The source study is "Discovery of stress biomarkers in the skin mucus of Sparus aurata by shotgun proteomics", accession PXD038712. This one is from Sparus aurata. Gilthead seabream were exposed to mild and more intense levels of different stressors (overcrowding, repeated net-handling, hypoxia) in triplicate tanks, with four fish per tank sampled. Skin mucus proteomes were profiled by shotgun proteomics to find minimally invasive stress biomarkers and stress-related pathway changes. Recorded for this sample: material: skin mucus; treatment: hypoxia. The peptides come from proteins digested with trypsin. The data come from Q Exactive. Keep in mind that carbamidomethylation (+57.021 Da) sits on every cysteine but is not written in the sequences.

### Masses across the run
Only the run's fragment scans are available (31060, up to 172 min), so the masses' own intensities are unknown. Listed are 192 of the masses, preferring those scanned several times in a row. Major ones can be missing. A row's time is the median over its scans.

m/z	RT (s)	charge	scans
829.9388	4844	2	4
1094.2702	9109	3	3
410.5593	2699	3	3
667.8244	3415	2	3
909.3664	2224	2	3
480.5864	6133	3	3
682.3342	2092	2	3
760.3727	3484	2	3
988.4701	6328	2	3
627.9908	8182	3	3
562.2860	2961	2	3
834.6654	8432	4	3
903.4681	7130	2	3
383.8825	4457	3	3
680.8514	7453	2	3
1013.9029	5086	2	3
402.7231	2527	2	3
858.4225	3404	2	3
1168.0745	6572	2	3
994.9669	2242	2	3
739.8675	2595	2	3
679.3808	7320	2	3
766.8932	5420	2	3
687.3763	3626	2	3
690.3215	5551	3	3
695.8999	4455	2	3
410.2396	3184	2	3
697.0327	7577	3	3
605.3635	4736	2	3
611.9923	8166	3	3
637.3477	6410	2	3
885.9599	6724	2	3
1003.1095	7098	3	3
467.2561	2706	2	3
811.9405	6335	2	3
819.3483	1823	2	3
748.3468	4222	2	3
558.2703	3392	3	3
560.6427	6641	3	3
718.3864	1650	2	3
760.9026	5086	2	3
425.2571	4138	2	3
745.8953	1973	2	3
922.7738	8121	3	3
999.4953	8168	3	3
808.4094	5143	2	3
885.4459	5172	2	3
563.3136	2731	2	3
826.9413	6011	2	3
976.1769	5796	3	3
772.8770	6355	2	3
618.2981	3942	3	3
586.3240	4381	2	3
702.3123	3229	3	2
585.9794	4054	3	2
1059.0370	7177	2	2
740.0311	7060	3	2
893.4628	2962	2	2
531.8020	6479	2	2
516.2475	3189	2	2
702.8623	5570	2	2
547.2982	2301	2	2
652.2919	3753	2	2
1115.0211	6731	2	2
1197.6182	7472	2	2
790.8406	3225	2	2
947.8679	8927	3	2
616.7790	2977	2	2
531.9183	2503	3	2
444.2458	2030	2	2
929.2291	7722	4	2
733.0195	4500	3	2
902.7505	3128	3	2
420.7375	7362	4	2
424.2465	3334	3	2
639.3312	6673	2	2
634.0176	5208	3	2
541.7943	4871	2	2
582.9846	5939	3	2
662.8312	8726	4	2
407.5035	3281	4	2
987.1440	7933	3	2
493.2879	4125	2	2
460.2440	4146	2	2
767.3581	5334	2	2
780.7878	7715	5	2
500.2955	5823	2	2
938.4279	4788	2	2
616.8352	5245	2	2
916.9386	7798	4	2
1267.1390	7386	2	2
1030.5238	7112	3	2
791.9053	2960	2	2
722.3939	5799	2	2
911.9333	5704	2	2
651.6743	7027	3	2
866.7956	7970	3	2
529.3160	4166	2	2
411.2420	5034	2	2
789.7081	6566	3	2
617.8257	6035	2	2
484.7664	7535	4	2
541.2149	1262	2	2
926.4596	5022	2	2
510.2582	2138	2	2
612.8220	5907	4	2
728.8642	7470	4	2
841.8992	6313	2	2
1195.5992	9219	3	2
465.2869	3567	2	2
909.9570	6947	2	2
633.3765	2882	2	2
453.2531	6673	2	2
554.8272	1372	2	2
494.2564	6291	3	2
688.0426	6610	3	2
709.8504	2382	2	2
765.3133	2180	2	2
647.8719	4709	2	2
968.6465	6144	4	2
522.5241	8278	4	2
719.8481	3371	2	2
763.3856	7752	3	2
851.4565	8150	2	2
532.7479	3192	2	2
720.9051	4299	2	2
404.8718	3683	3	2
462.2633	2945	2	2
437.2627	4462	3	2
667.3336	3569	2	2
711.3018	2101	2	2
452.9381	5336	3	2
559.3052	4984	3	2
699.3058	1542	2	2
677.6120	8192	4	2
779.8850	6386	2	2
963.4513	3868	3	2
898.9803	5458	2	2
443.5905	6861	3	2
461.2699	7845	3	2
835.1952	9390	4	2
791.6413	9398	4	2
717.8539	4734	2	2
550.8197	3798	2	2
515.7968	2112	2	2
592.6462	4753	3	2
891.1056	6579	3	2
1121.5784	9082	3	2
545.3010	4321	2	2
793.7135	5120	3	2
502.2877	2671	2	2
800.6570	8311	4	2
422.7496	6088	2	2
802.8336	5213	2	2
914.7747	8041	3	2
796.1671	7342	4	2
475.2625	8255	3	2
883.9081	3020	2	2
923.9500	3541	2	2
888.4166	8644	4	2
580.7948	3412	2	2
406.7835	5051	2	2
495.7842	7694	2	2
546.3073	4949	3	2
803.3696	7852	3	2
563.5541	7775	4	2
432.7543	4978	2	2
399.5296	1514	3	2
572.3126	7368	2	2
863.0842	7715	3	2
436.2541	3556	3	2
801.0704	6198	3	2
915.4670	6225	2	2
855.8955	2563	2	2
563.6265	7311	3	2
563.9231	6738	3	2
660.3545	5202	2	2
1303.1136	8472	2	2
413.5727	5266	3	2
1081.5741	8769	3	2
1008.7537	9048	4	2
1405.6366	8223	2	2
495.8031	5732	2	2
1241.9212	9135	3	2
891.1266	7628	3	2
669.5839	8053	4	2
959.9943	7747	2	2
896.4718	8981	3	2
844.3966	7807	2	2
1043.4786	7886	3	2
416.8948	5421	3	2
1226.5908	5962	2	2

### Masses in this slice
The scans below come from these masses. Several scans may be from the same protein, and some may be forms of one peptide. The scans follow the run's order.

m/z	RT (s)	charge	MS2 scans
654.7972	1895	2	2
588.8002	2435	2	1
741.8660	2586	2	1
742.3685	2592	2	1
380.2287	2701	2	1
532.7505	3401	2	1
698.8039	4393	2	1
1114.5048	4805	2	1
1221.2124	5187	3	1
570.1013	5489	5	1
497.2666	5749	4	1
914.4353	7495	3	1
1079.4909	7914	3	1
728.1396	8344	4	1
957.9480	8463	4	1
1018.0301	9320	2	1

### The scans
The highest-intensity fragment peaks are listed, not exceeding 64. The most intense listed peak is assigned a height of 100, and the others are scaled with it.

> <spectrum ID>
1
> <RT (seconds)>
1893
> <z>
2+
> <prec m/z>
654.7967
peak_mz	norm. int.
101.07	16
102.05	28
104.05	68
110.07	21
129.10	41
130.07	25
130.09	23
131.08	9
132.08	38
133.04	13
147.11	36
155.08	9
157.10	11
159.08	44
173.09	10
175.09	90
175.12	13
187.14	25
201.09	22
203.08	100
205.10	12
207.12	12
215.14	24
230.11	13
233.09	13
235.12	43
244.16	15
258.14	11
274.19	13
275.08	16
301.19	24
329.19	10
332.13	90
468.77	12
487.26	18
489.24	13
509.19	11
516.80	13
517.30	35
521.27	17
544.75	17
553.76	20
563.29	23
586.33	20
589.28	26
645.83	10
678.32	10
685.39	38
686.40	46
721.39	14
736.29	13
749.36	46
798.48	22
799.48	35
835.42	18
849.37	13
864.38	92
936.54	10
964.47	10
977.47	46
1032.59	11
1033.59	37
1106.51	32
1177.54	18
Top hit: MAEIDADRMEK, secure, 99%
Peak annotations: 102.05 = E immonium | 104.05 = M immonium | 129.10 = y(1)-18 | 130.09 = y(1)-17 | 147.11 = y(1) | 173.09 = int. AE-28 | 175.09 = a(2) | 201.09 = int. AE | 203.08 = b(2) | 258.14 = y(2)-18 | 332.13 = b(3) | 489.24 = y(8)^2 | 544.75 = y(9)-18^2 | 553.76 = y(9)^2 | 563.29 = y(4) | 589.28 = y(10)^2 | 678.32 = y(5) | 749.36 = y(6) | 864.38 = y(7) | 977.47 = y(8) | 1106.51 = y(9) | 1177.54 = y(10)
Probably co-isolated: NCPHIVVGTPGR/2 at m/z 653.84, with 175.12 = y(1) | 275.08 = b(2) | 329.19 = y(3) | 487.26 = y(5) | 509.19 = b(4) | 586.33 = y(6) | 685.39 = y(7) | 798.48 = y(8) | 1032.59 = y(10)

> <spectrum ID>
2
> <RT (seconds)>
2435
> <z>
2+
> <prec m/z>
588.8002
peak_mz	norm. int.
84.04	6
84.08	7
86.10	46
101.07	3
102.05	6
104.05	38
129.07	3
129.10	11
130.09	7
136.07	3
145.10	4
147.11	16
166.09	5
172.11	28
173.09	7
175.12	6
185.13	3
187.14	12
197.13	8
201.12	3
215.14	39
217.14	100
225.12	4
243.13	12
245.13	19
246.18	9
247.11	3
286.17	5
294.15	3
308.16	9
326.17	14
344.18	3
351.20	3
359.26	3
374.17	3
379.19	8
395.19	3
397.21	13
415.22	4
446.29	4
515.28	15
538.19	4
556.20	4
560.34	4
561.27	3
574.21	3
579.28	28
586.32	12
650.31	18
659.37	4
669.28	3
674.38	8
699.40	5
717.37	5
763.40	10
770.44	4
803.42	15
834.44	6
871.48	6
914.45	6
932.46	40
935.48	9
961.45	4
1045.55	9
Top hit: MLEENNSIVK, secure, 99%
Peak annotations: 84.04 = E-18 immonium | 84.08 = K-17 immonium | 86.10 = L/I immonium | 102.05 = E immonium | 104.05 = M immonium | 129.10 = y(1)-18 | 130.09 = y(1)-17 | 147.11 = y(1) | 201.12 = int. SI | 217.14 = a(2) | 245.13 = b(2) | 246.18 = y(2) | 359.26 = y(3) | 374.17 = b(3) | 446.29 = y(4) | 560.34 = y(5) | 674.38 = y(6) | 803.42 = y(7) | 914.45 = y(8)-18 | 932.46 = y(8) | 1045.55 = y(9)
Probably co-isolated: EITALAPSTM[Oxidation]K/2 at m/z 589.31, with 243.13 = b(2) | 294.15 = y(2) | 344.18 = b(3) | 395.19 = y(3) | 415.22 = b(4) | 579.28 = y(5) | 650.31 = y(6) | 763.40 = y(7) | 834.44 = y(8) | 935.48 = y(9)

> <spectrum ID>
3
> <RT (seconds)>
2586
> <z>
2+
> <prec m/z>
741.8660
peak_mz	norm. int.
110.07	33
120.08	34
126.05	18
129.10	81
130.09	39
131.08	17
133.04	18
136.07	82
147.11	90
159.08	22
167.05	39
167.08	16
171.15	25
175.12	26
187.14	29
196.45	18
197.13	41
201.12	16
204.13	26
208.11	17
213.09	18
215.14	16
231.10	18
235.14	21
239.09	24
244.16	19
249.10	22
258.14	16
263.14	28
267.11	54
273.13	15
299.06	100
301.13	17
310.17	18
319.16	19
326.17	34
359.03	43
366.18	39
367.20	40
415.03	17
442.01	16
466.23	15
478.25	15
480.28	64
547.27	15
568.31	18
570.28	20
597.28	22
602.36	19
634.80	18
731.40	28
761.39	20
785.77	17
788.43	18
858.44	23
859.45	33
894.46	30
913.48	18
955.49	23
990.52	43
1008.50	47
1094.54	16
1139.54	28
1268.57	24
Top hit: LTEMNYEGRLEK, secure, 99%
Peak annotations: 129.10 = y(1)-18 | 130.09 = y(1)-17 | 136.07 = Y immonium | 147.11 = y(1) | 187.14 = a(2) | 197.13 = b(2)-18 | 215.14 = b(2) | 258.14 = y(2)-18 | 326.17 = b(3)-18 | 570.28 = y(9)^2 | 602.36 = y(5) | 634.80 = y(10)^2 | 731.40 = y(6) | 894.46 = y(7) | 1008.50 = y(8) | 1139.54 = y(9) | 1268.57 = y(10)

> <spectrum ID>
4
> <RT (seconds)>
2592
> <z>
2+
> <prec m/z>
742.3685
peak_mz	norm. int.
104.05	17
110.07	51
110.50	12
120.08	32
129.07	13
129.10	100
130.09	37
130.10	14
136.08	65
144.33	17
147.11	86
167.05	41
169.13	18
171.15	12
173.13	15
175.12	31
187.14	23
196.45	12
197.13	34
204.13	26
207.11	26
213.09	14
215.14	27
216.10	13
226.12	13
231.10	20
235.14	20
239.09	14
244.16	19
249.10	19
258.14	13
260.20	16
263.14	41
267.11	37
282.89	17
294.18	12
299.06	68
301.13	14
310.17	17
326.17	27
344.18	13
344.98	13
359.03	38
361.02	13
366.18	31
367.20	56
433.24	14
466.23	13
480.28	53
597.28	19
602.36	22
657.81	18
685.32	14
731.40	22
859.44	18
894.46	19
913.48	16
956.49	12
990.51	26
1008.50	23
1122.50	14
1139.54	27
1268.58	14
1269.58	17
Top hit: LTEMNYEGRLEK selected as M+1, secure, 99%
Peak annotations: 104.05 = M immonium | 129.10 = y(1)-18 | 130.09 = y(1)-17 | 136.08 = Y immonium | 147.11 = y(1) | 187.14 = a(2) | 197.13 = b(2)-18 | 215.14 = b(2) | 258.14 = y(2)-18 | 326.17 = b(3)-18 | 344.18 = b(3) | 602.36 = y(5) | 685.32 = y(11)^2 | 731.40 = y(6) | 894.46 = y(7) | 1008.50 = y(8) | 1139.54 = y(9) | 1268.58 = y(10) | 1269.58 = y(10) iso1

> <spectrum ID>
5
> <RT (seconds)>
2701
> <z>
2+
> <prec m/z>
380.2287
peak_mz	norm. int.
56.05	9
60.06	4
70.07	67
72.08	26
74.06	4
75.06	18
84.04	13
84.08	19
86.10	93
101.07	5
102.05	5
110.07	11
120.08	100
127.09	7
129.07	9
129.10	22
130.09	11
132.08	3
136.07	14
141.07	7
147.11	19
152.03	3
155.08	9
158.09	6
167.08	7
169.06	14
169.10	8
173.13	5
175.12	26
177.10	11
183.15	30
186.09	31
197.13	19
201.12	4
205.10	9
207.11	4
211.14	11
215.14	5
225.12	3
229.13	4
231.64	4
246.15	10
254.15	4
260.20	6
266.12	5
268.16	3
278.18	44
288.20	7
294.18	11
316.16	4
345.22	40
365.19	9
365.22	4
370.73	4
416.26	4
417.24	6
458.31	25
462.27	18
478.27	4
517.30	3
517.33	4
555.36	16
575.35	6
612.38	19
Top hit: FGPIVAR, secure, 99%
Peak annotations: 70.07 = P immonium | 72.08 = V immonium | 86.10 = L/I immonium | 120.08 = F immonium | 127.09 = int. GP-28 | 155.08 = int. GP | 158.09 = y(1)-17 | 175.12 = y(1) | 177.10 = a(2) | 183.15 = int. PI-28 | 205.10 = b(2) | 211.14 = int. PI | 229.13 = y(2)-17 | 246.15 = y(2) | 268.16 = int. GPI | 278.18 = y(5)^2 | 345.22 = y(3) | 458.31 = y(4) | 555.36 = y(5) | 612.38 = y(6)

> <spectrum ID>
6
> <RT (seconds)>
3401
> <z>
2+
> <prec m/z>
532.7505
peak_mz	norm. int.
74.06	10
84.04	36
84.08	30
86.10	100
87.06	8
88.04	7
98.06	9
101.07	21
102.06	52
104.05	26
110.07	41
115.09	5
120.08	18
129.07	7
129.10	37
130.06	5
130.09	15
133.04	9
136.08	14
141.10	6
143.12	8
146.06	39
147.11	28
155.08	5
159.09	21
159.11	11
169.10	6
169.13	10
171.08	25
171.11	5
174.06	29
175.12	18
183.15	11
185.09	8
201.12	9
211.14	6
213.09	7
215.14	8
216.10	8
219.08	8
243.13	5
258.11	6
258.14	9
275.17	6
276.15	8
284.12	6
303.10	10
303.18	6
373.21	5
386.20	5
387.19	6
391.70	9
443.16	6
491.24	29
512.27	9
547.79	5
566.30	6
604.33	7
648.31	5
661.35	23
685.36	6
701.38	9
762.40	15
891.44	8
Top hit: [Acetyl]-METGLSQEK, secure, 99%
Peak annotations: 74.06 = T immonium | 84.04 = E-18 immonium | 84.08 = K-17 immonium | 86.10 = L/I immonium | 101.07 = Q immonium | 102.06 = E immonium | 104.05 = M immonium | 129.10 = y(1)-18 | 130.09 = y(1)-17 | 146.06 = a(1) | 147.11 = y(1) | 174.06 = b(1) | 258.14 = y(2)-18 | 276.15 = y(2) | 303.10 = b(2) | 386.20 = y(3)-18 | 387.19 = y(3)-17 | 443.16 = b(4)-18 | 491.24 = y(4) | 604.33 = y(5) | 661.35 = y(6) | 762.40 = y(7) | 891.44 = y(8)

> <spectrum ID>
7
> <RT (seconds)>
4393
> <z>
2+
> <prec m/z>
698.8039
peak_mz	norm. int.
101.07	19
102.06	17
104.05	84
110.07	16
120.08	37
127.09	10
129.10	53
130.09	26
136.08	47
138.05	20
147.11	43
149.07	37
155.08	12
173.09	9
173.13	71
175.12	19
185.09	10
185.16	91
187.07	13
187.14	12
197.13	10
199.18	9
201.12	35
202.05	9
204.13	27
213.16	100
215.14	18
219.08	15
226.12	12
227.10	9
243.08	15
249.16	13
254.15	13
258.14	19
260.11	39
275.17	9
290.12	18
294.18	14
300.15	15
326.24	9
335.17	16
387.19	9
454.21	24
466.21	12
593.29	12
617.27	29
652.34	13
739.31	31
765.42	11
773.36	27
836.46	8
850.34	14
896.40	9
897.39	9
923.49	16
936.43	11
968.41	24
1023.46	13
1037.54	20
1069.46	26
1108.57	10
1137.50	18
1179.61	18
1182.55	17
Top hit: MQNSYGVYCFK, secure, 99%
Peak annotations: 101.07 = Q immonium | 104.05 = M immonium | 120.08 = F immonium | 129.10 = y(1)-18 | 130.09 = y(1)-17 | 136.08 = Y immonium | 147.11 = y(1) | 243.08 = b(2)-17 | 260.11 = b(2) | 294.18 = y(2) | 387.19 = y(6)^2 | 454.21 = y(3) | 617.27 = y(4) | 773.36 = y(6) | 936.43 = y(7) | 1023.46 = y(8) | 1137.50 = y(9)
Probably co-isolated: VLLTTQGTDMMGK/2 at m/z 697.85, with 204.13 = y(2) | 213.16 = b(2) | 326.24 = b(3) | 335.17 = y(3) | 466.21 = y(4) | 739.31 = y(7) | 968.41 = y(9) | 1069.46 = y(10) | 1182.55 = y(11)

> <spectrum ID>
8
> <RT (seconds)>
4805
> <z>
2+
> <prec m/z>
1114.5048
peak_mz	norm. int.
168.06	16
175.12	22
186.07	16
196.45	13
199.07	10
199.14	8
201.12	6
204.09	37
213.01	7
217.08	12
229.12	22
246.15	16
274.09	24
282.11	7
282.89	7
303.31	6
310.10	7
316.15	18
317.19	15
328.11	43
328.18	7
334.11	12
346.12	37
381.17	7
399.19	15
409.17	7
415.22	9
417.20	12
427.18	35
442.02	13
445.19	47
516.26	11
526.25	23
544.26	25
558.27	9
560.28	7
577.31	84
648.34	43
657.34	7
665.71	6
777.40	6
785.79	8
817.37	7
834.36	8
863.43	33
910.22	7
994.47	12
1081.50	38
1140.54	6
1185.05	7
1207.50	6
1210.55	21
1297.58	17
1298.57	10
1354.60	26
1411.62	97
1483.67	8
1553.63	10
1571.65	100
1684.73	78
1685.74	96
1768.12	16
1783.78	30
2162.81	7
Top hit: ESEVVLCGGSESMSQAPYAAR, secure, 99%
Peak annotations: 175.12 = y(1) | 199.07 = b(2)-18 | 199.14 = int. VV | 201.12 = int. EV-28 | 217.08 = b(2) | 229.12 = int. EV | 246.15 = y(2) | 316.15 = int. SEV | 317.19 = y(3) | 328.11 = b(3)-18 | 328.18 = int. EVV | 346.12 = b(3) | 415.22 = int. SEVV | 417.20 = a(4) | 427.18 = b(4)-18 | 445.19 = b(4) | 516.26 = a(5) | 526.25 = b(5)-18 | 544.26 = b(5) | 560.28 = y(5)-17 | 577.31 = y(5) | 648.34 = y(6) | 657.34 = b(6) | 817.37 = b(7) | 834.36 = y(16)-17^2 | 863.43 = y(8) | 994.47 = y(9) | 1081.50 = y(10) | 1210.55 = y(11) | 1297.58 = y(12) | 1354.60 = y(13) | 1411.62 = y(14) | 1553.63 = y(15)-18 | 1571.65 = y(15) | 1684.73 = y(16) | 1685.74 = y(16) iso1

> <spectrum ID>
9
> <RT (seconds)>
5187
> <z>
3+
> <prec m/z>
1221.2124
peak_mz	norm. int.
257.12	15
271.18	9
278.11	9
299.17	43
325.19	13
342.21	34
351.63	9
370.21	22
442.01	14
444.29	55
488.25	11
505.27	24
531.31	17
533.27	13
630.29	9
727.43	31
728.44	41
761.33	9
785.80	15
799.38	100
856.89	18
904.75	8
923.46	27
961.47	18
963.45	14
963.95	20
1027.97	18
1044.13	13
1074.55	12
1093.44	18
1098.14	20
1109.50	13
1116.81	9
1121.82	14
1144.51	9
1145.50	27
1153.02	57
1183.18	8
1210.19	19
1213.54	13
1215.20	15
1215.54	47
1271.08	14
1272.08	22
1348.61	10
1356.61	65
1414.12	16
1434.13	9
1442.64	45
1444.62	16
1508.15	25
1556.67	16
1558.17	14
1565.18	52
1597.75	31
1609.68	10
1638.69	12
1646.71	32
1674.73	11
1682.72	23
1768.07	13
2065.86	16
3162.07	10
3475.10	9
Top hit: GGIAAYNMGDGNVHSYENVDGSTTGRDYSNDVVAR, probable, 90%
Peak annotations: 271.18 = a(4) | 278.11 = int. YN | 299.17 = b(4) | 342.21 = a(5) | 370.21 = b(5) | 444.29 = y(4) | 505.27 = a(6) | 533.27 = b(6) | 630.29 = b(7)-17 | 761.33 = b(8)-17 | 799.38 = y(15)^2 | 856.89 = y(16)^2 | 923.46 = y(8) | 963.45 = y(18)^2 | 963.95 = y(18)^2 iso1 | 1027.97 = y(19)^2 | 1109.50 = y(20)^2 | 1144.51 = y(21)-17^2 | 1145.50 = y(32)^3 | 1153.02 = y(21)^2 | 1215.20 = p-18^3 | 1215.54 = p-17^3 | 1271.08 = y(23)^2 | 1356.61 = y(25)^2 | 1414.12 = y(26)^2 | 1434.13 = y(27)-17^2 | 1442.64 = y(27)^2 | 1444.62 = b(15) | 1508.15 = y(28)^2 | 1556.67 = y(29)-17^2 | 1565.18 = y(29)^2 | 1597.75 = y(15) | 1609.68 = b(31)^2 | 1646.71 = y(30)^2

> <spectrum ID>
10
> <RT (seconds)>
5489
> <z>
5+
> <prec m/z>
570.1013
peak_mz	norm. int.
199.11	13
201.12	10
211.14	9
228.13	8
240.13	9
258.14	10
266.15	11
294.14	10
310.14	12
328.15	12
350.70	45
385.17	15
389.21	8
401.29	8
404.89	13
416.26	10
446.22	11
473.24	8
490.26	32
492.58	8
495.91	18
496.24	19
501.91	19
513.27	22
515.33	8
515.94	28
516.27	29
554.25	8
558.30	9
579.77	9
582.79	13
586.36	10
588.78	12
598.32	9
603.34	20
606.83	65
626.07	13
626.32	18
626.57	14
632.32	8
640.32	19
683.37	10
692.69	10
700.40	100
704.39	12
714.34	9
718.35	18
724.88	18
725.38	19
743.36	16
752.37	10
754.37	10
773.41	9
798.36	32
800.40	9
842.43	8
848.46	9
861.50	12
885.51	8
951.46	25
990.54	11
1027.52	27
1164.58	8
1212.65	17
Top hit: QTVQDTVHIFQHSIPTEGKPITNQK, probable, 90%
Peak annotations: 199.11 = int. PT | 201.12 = int. TV | 211.14 = int. IP | 228.13 = int. VQ | 258.14 = y(2)-17 | 310.14 = int. PTE-18 | 328.15 = int. PTE | 350.70 = y(6)^2 | 385.17 = int. PTEG | 389.21 = y(3) | 404.89 = y(11)^3 | 446.22 = b(8)-18^2 | 473.24 = y(4)-17 | 490.26 = y(4) | 513.27 = int. PTEGK | 554.25 = b(5)-18 | 558.30 = y(10)^2 | 598.32 = y(11)-17^2 | 603.34 = y(5) | 606.83 = y(11)^2 | 640.32 = b(11)-18^2 | 683.37 = y(6)-17 | 700.40 = y(6) | 752.37 = b(13)-18^2 | 754.37 = b(7)-18 | 885.51 = y(8) | 1212.65 = y(11)
Probably co-isolated: ICGDVHGQYYDLLR/3 at m/z 570.28, with 401.29 = y(3) | 842.43 = y(6) | 1027.52 = y(8) | 1164.58 = y(9)

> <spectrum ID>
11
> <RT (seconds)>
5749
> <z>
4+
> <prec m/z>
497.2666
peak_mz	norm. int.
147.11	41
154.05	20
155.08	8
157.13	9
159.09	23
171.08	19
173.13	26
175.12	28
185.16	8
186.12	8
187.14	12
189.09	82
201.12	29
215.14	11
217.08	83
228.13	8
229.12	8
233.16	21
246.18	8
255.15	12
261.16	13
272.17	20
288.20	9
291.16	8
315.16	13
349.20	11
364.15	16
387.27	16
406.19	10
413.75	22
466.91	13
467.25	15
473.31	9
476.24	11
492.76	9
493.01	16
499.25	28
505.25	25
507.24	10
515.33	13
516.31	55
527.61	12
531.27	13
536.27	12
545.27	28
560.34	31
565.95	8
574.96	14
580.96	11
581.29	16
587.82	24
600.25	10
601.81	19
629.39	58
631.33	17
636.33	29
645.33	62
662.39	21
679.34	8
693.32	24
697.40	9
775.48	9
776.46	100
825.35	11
Top hit: DRDRFQLGTLSHSLNVK, probable, 90%
Peak annotations: 147.11 = y(1) | 246.18 = y(2) | 315.16 = int. SLN | 349.20 = y(6)^2 | 473.31 = y(4) | 476.24 = b(12)^3 | 492.76 = p-18^4 | 493.01 = p-17^4 | 505.25 = b(13)^3 | 536.27 = b(9)-18^2 | 545.27 = b(9)^2 | 560.34 = y(5) | 580.96 = b(15)^3 | 581.29 = b(15)^3 iso1 | 601.81 = b(10)^2 | 636.33 = b(11)-18^2 | 645.33 = b(11)^2 | 697.40 = y(6)
Probably co-isolated: SEFLEVLR/2 at m/z 496.77, with 175.12 = y(1) | 217.08 = b(2) | 288.20 = y(2) | 364.15 = b(3) | 387.27 = y(3) | 516.31 = y(4) | 629.39 = y(5) | 776.46 = y(6)

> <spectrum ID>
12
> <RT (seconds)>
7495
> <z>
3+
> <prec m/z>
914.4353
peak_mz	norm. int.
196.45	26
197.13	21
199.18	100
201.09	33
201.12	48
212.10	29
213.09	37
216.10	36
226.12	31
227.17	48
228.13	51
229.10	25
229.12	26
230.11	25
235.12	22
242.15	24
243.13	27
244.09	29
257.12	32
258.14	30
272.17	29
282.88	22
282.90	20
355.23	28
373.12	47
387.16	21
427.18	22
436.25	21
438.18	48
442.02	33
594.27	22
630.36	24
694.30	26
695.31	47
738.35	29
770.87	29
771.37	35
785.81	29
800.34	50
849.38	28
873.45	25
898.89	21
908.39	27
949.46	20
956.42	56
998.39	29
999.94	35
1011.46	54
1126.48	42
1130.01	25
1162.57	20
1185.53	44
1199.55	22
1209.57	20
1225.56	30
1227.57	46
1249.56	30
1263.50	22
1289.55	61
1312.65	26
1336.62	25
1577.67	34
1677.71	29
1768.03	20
Top hit: LLQQFISPHTGMVYDSTQTGVCMK, probable, 90%
Peak annotations: 199.18 = a(2) | 227.17 = b(2) | 258.14 = int. TGV | 355.23 = b(3) | 438.18 = y(3) | 594.27 = y(5) | 630.36 = b(5) | 695.31 = y(6) | 898.89 = y(16)-18^2 | 956.42 = y(17)^2 | 999.94 = y(18)^2 | 1011.46 = y(9) | 1126.48 = y(10) | 1130.01 = y(20)^2 | 1185.53 = y(21)-17^2 | 1249.56 = y(22)-17^2 | 1289.55 = y(11) | 1677.71 = y(15)

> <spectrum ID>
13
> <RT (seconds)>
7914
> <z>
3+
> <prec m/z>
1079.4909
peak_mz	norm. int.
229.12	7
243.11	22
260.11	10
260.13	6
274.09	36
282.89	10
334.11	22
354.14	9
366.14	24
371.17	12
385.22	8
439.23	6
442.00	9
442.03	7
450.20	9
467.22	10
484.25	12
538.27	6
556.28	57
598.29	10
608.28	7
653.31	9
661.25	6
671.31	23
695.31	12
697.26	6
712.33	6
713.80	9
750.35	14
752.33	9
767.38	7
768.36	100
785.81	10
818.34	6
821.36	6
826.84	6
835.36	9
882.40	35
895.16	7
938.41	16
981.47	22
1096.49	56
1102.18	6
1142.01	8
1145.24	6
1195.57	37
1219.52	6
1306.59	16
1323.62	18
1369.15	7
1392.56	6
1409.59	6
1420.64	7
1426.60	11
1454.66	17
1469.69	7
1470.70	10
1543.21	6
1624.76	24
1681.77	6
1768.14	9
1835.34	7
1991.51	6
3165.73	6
Top hit: AGNQLNNGWGDGGNAWGLMQVDVNPN[Deamidated]GGGHTK, secure, 99%
Peak annotations: 243.11 = b(3) | 260.11 = int. MQ | 354.14 = b(4)-17 | 371.17 = b(4) | 385.22 = y(3) | 467.22 = b(5)-17 | 484.25 = b(5) | 538.27 = y(6)-18 | 556.28 = y(6) | 598.29 = b(6) | 671.31 = y(7) | 695.31 = b(7)-17 | 712.33 = b(7) | 750.35 = y(8)-18 | 752.33 = b(8)-17 | 768.36 = y(8) | 882.40 = y(9) | 938.41 = b(9)-17 | 981.47 = y(10) | 1096.49 = y(11) | 1195.57 = y(12) | 1306.59 = y(13)-17 | 1323.62 = y(13) | 1426.60 = b(15) | 1454.66 = y(14) | 1624.76 = y(16)

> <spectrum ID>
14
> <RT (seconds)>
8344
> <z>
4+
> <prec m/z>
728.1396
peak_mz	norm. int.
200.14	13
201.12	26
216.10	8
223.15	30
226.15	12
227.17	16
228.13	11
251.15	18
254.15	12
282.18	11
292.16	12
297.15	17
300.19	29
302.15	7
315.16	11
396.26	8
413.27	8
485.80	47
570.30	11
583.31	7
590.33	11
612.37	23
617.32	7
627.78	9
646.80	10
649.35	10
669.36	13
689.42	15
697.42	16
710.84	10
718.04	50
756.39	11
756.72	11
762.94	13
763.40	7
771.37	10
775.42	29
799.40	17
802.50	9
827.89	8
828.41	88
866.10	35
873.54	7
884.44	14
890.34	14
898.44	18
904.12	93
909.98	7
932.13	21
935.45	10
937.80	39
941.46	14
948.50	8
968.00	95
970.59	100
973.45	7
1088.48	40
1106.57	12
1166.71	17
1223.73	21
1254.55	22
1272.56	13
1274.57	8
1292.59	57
Top hit: VVAYHVSGCDPSIMGIGPVPAITEALKK, secure, 99%
Peak annotations: 228.13 = int. GIG | 254.15 = int. GPV | 282.18 = int. PAI | 302.15 = int. IMG | 485.80 = y(9)^2 | 570.30 = b(5) | 583.31 = int. PAITEA | 612.37 = y(12)^2 | 627.78 = b(12)-18^2 | 669.36 = b(6) | 689.42 = y(6) | 697.42 = y(14)^2 | 756.39 = b(7) | 762.94 = y(15)^2 | 802.50 = y(7) | 873.54 = y(8) | 970.59 = y(9) | 973.45 = b(9) | 1088.48 = b(10) | 1166.71 = y(11) | 1223.73 = y(12) | 1254.55 = b(12)-18 | 1272.56 = b(12)

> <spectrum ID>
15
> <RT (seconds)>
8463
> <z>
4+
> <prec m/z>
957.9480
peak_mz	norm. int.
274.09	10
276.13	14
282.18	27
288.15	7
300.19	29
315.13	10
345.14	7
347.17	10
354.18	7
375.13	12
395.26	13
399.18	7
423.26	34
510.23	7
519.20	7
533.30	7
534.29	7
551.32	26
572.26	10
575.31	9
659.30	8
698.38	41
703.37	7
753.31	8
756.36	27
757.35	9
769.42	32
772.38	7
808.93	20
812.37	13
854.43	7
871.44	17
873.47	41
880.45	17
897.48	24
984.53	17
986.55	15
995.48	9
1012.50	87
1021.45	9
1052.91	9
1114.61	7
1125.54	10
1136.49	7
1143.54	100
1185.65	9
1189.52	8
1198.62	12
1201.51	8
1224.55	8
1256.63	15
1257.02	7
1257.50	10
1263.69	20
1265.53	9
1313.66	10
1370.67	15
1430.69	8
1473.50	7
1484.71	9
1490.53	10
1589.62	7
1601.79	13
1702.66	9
Top hit: LVSLSEQNLVDCSRPEGNEGCNGGLMDQAFQYIK, probable, 90%
Peak annotations: 276.13 = int. FQ | 282.18 = b(3)-18 | 288.15 = int. SLS | 300.19 = b(3) | 315.13 = int. DQA | 345.14 = int. SEQ | 347.17 = int. QAF | 375.13 = int. VDC | 395.26 = b(4)-18 | 423.26 = y(3) | 510.23 = int. AFQY | 519.20 = int. DCSR | 533.30 = y(4)-18 | 534.29 = y(4)-17 | 551.32 = y(4) | 698.38 = y(5) | 769.42 = y(6) | 871.44 = b(8) | 880.45 = y(7)-17 | 897.48 = y(7) | 984.53 = b(9) | 995.48 = y(8)-17 | 1012.50 = y(8) | 1125.54 = y(9)-18 | 1143.54 = y(9) | 1198.62 = b(11) | 1256.63 = y(10) | 1370.67 = y(12) | 1484.71 = y(13) | 1601.79 = b(14)

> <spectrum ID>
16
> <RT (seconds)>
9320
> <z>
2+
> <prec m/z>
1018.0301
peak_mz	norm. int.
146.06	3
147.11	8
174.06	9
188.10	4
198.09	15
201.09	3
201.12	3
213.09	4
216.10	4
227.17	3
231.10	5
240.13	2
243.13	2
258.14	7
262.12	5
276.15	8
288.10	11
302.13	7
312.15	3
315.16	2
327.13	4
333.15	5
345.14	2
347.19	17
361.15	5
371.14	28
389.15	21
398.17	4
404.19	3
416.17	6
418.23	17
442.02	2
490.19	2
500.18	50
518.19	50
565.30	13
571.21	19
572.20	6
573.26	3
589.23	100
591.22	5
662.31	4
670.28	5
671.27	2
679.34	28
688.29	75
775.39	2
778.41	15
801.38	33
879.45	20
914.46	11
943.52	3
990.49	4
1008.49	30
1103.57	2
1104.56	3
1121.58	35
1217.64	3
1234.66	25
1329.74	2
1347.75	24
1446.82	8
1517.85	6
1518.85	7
Top hit: [Acetyl]-MNTEAVLLLETVNFAAEK, probable, 90%
Peak annotations: 146.06 = a(1) | 147.11 = y(1) | 174.06 = b(1) | 188.10 = int. NT-28 | 198.09 = int. NT-18 | 201.09 = int. EA | 201.12 = int. TV | 213.09 = int. TE-18 | 216.10 = int. NT | 227.17 = int. LL | 231.10 = int. TE | 243.13 = int. LE | 258.14 = y(2)-18 | 262.12 = int. NF | 276.15 = y(2) | 288.10 = b(2) | 302.13 = int. TEA | 315.16 = int. TVN | 327.13 = int. NTE-18 | 333.15 = int. NFA | 345.14 = int. NTE | 347.19 = y(3) | 361.15 = a(3) | 371.14 = b(3)-18 | 389.15 = b(3) | 404.19 = int. NFAA | 416.17 = int. NTEA | 418.23 = y(4) | 490.19 = a(4) | 500.18 = b(4)-18 | 518.19 = b(4) | 565.30 = y(5) | 571.21 = b(5)-18 | 572.20 = b(5)-17 | 589.23 = b(5) | 662.31 = y(6)-17 | 670.28 = b(6)-18 | 671.27 = b(6)-17 | 679.34 = y(6) | 688.29 = b(6) | 778.41 = y(7) | 801.38 = b(7) | 879.45 = y(8) | 914.46 = b(8) | 990.49 = y(9)-18 | 1008.49 = y(9) | 1103.57 = y(10)-18 | 1104.56 = y(10)-17 | 1121.58 = y(10) | 1217.64 = y(11)-17 | 1234.66 = y(11) | 1329.74 = y(12)-18 | 1347.75 = y(12) | 1446.82 = y(13) | 1517.85 = y(14) | 1518.85 = y(14) iso1

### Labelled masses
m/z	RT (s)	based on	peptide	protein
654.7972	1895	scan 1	MAEIDADRMEK	Lysozyme g (A0A671VMJ6)
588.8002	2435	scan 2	MLEENNSIVK	TMOD3
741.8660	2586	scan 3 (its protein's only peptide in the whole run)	LTEMNYEGRLEK	NUP98 (rests on one peptide)
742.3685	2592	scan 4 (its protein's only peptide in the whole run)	LTEMNYEGRLEK selected as M+1	NUP98 (rests on one peptide)
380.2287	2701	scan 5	FGPIVAR	HDDC3
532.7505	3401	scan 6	[Acetyl]-METGLSQEK	BLMH
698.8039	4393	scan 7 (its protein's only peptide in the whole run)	MQNSYGVYCFK	hapln1 (rests on one peptide)
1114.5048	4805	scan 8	ESEVVLCGGSESMSQAPYAAR	ACAA2
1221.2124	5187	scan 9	GGIAAYNMGDGNVHSYENVDGSTTGRDYSNDVVAR	a variant or close relative of Lysozyme g (A0A671VMJ6)
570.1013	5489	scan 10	QTVQDTVHIFQHSIPTEGKPITNQK	BLMH
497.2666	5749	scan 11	DRDRFQLGTLSHSLNVK	AP3B1
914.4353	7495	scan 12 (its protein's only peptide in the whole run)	LLQQFISPHTGMVYDSTQTGVCMK	MRPS18B (rests on one peptide)
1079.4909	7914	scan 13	AGNQLNNGWGDGGNAWGLMQVDVNPN[Deamidated]GGGHTK	Lysozyme g (A0A671VMJ6)
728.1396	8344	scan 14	VVAYHVSGCDPSIMGIGPVPAITEALKK	ACAA2
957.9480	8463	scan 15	LVSLSEQNLVDCSRPEGNEGCNGGLMDQAFQYIK	CTSL
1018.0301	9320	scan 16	[Acetyl]-MNTEAVLLLETVNFAAEK	HDDC3

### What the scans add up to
- Scans 1, 9 and 13: 3 peptides of Lysozyme g (LOC115585860, A0A671VMJ6) or of its close relatives.
- Scans 5 and 16: 2 peptides of Guanosine-3',5'-bis(diphosphate) 3'-pyrophosphohydrolase MESH1 (HDDC3, A0A671U510). These scans cover residues 1-18 and 78-84 of its 179 residues.
- Scans 6 and 10: 2 peptides of Bleomycin hydrolase (BLMH, A0A671WMG5). These scans cover residues 1-9 and 43-67 of its 452 residues.
- Scans 8 and 14: 2 peptides of 3-ketoacyl-CoA thiolase, mitochondrial (ACAA2, A0A0B4KJJ6). These scans cover residues 110-130 and 279-306 of its 396 residues.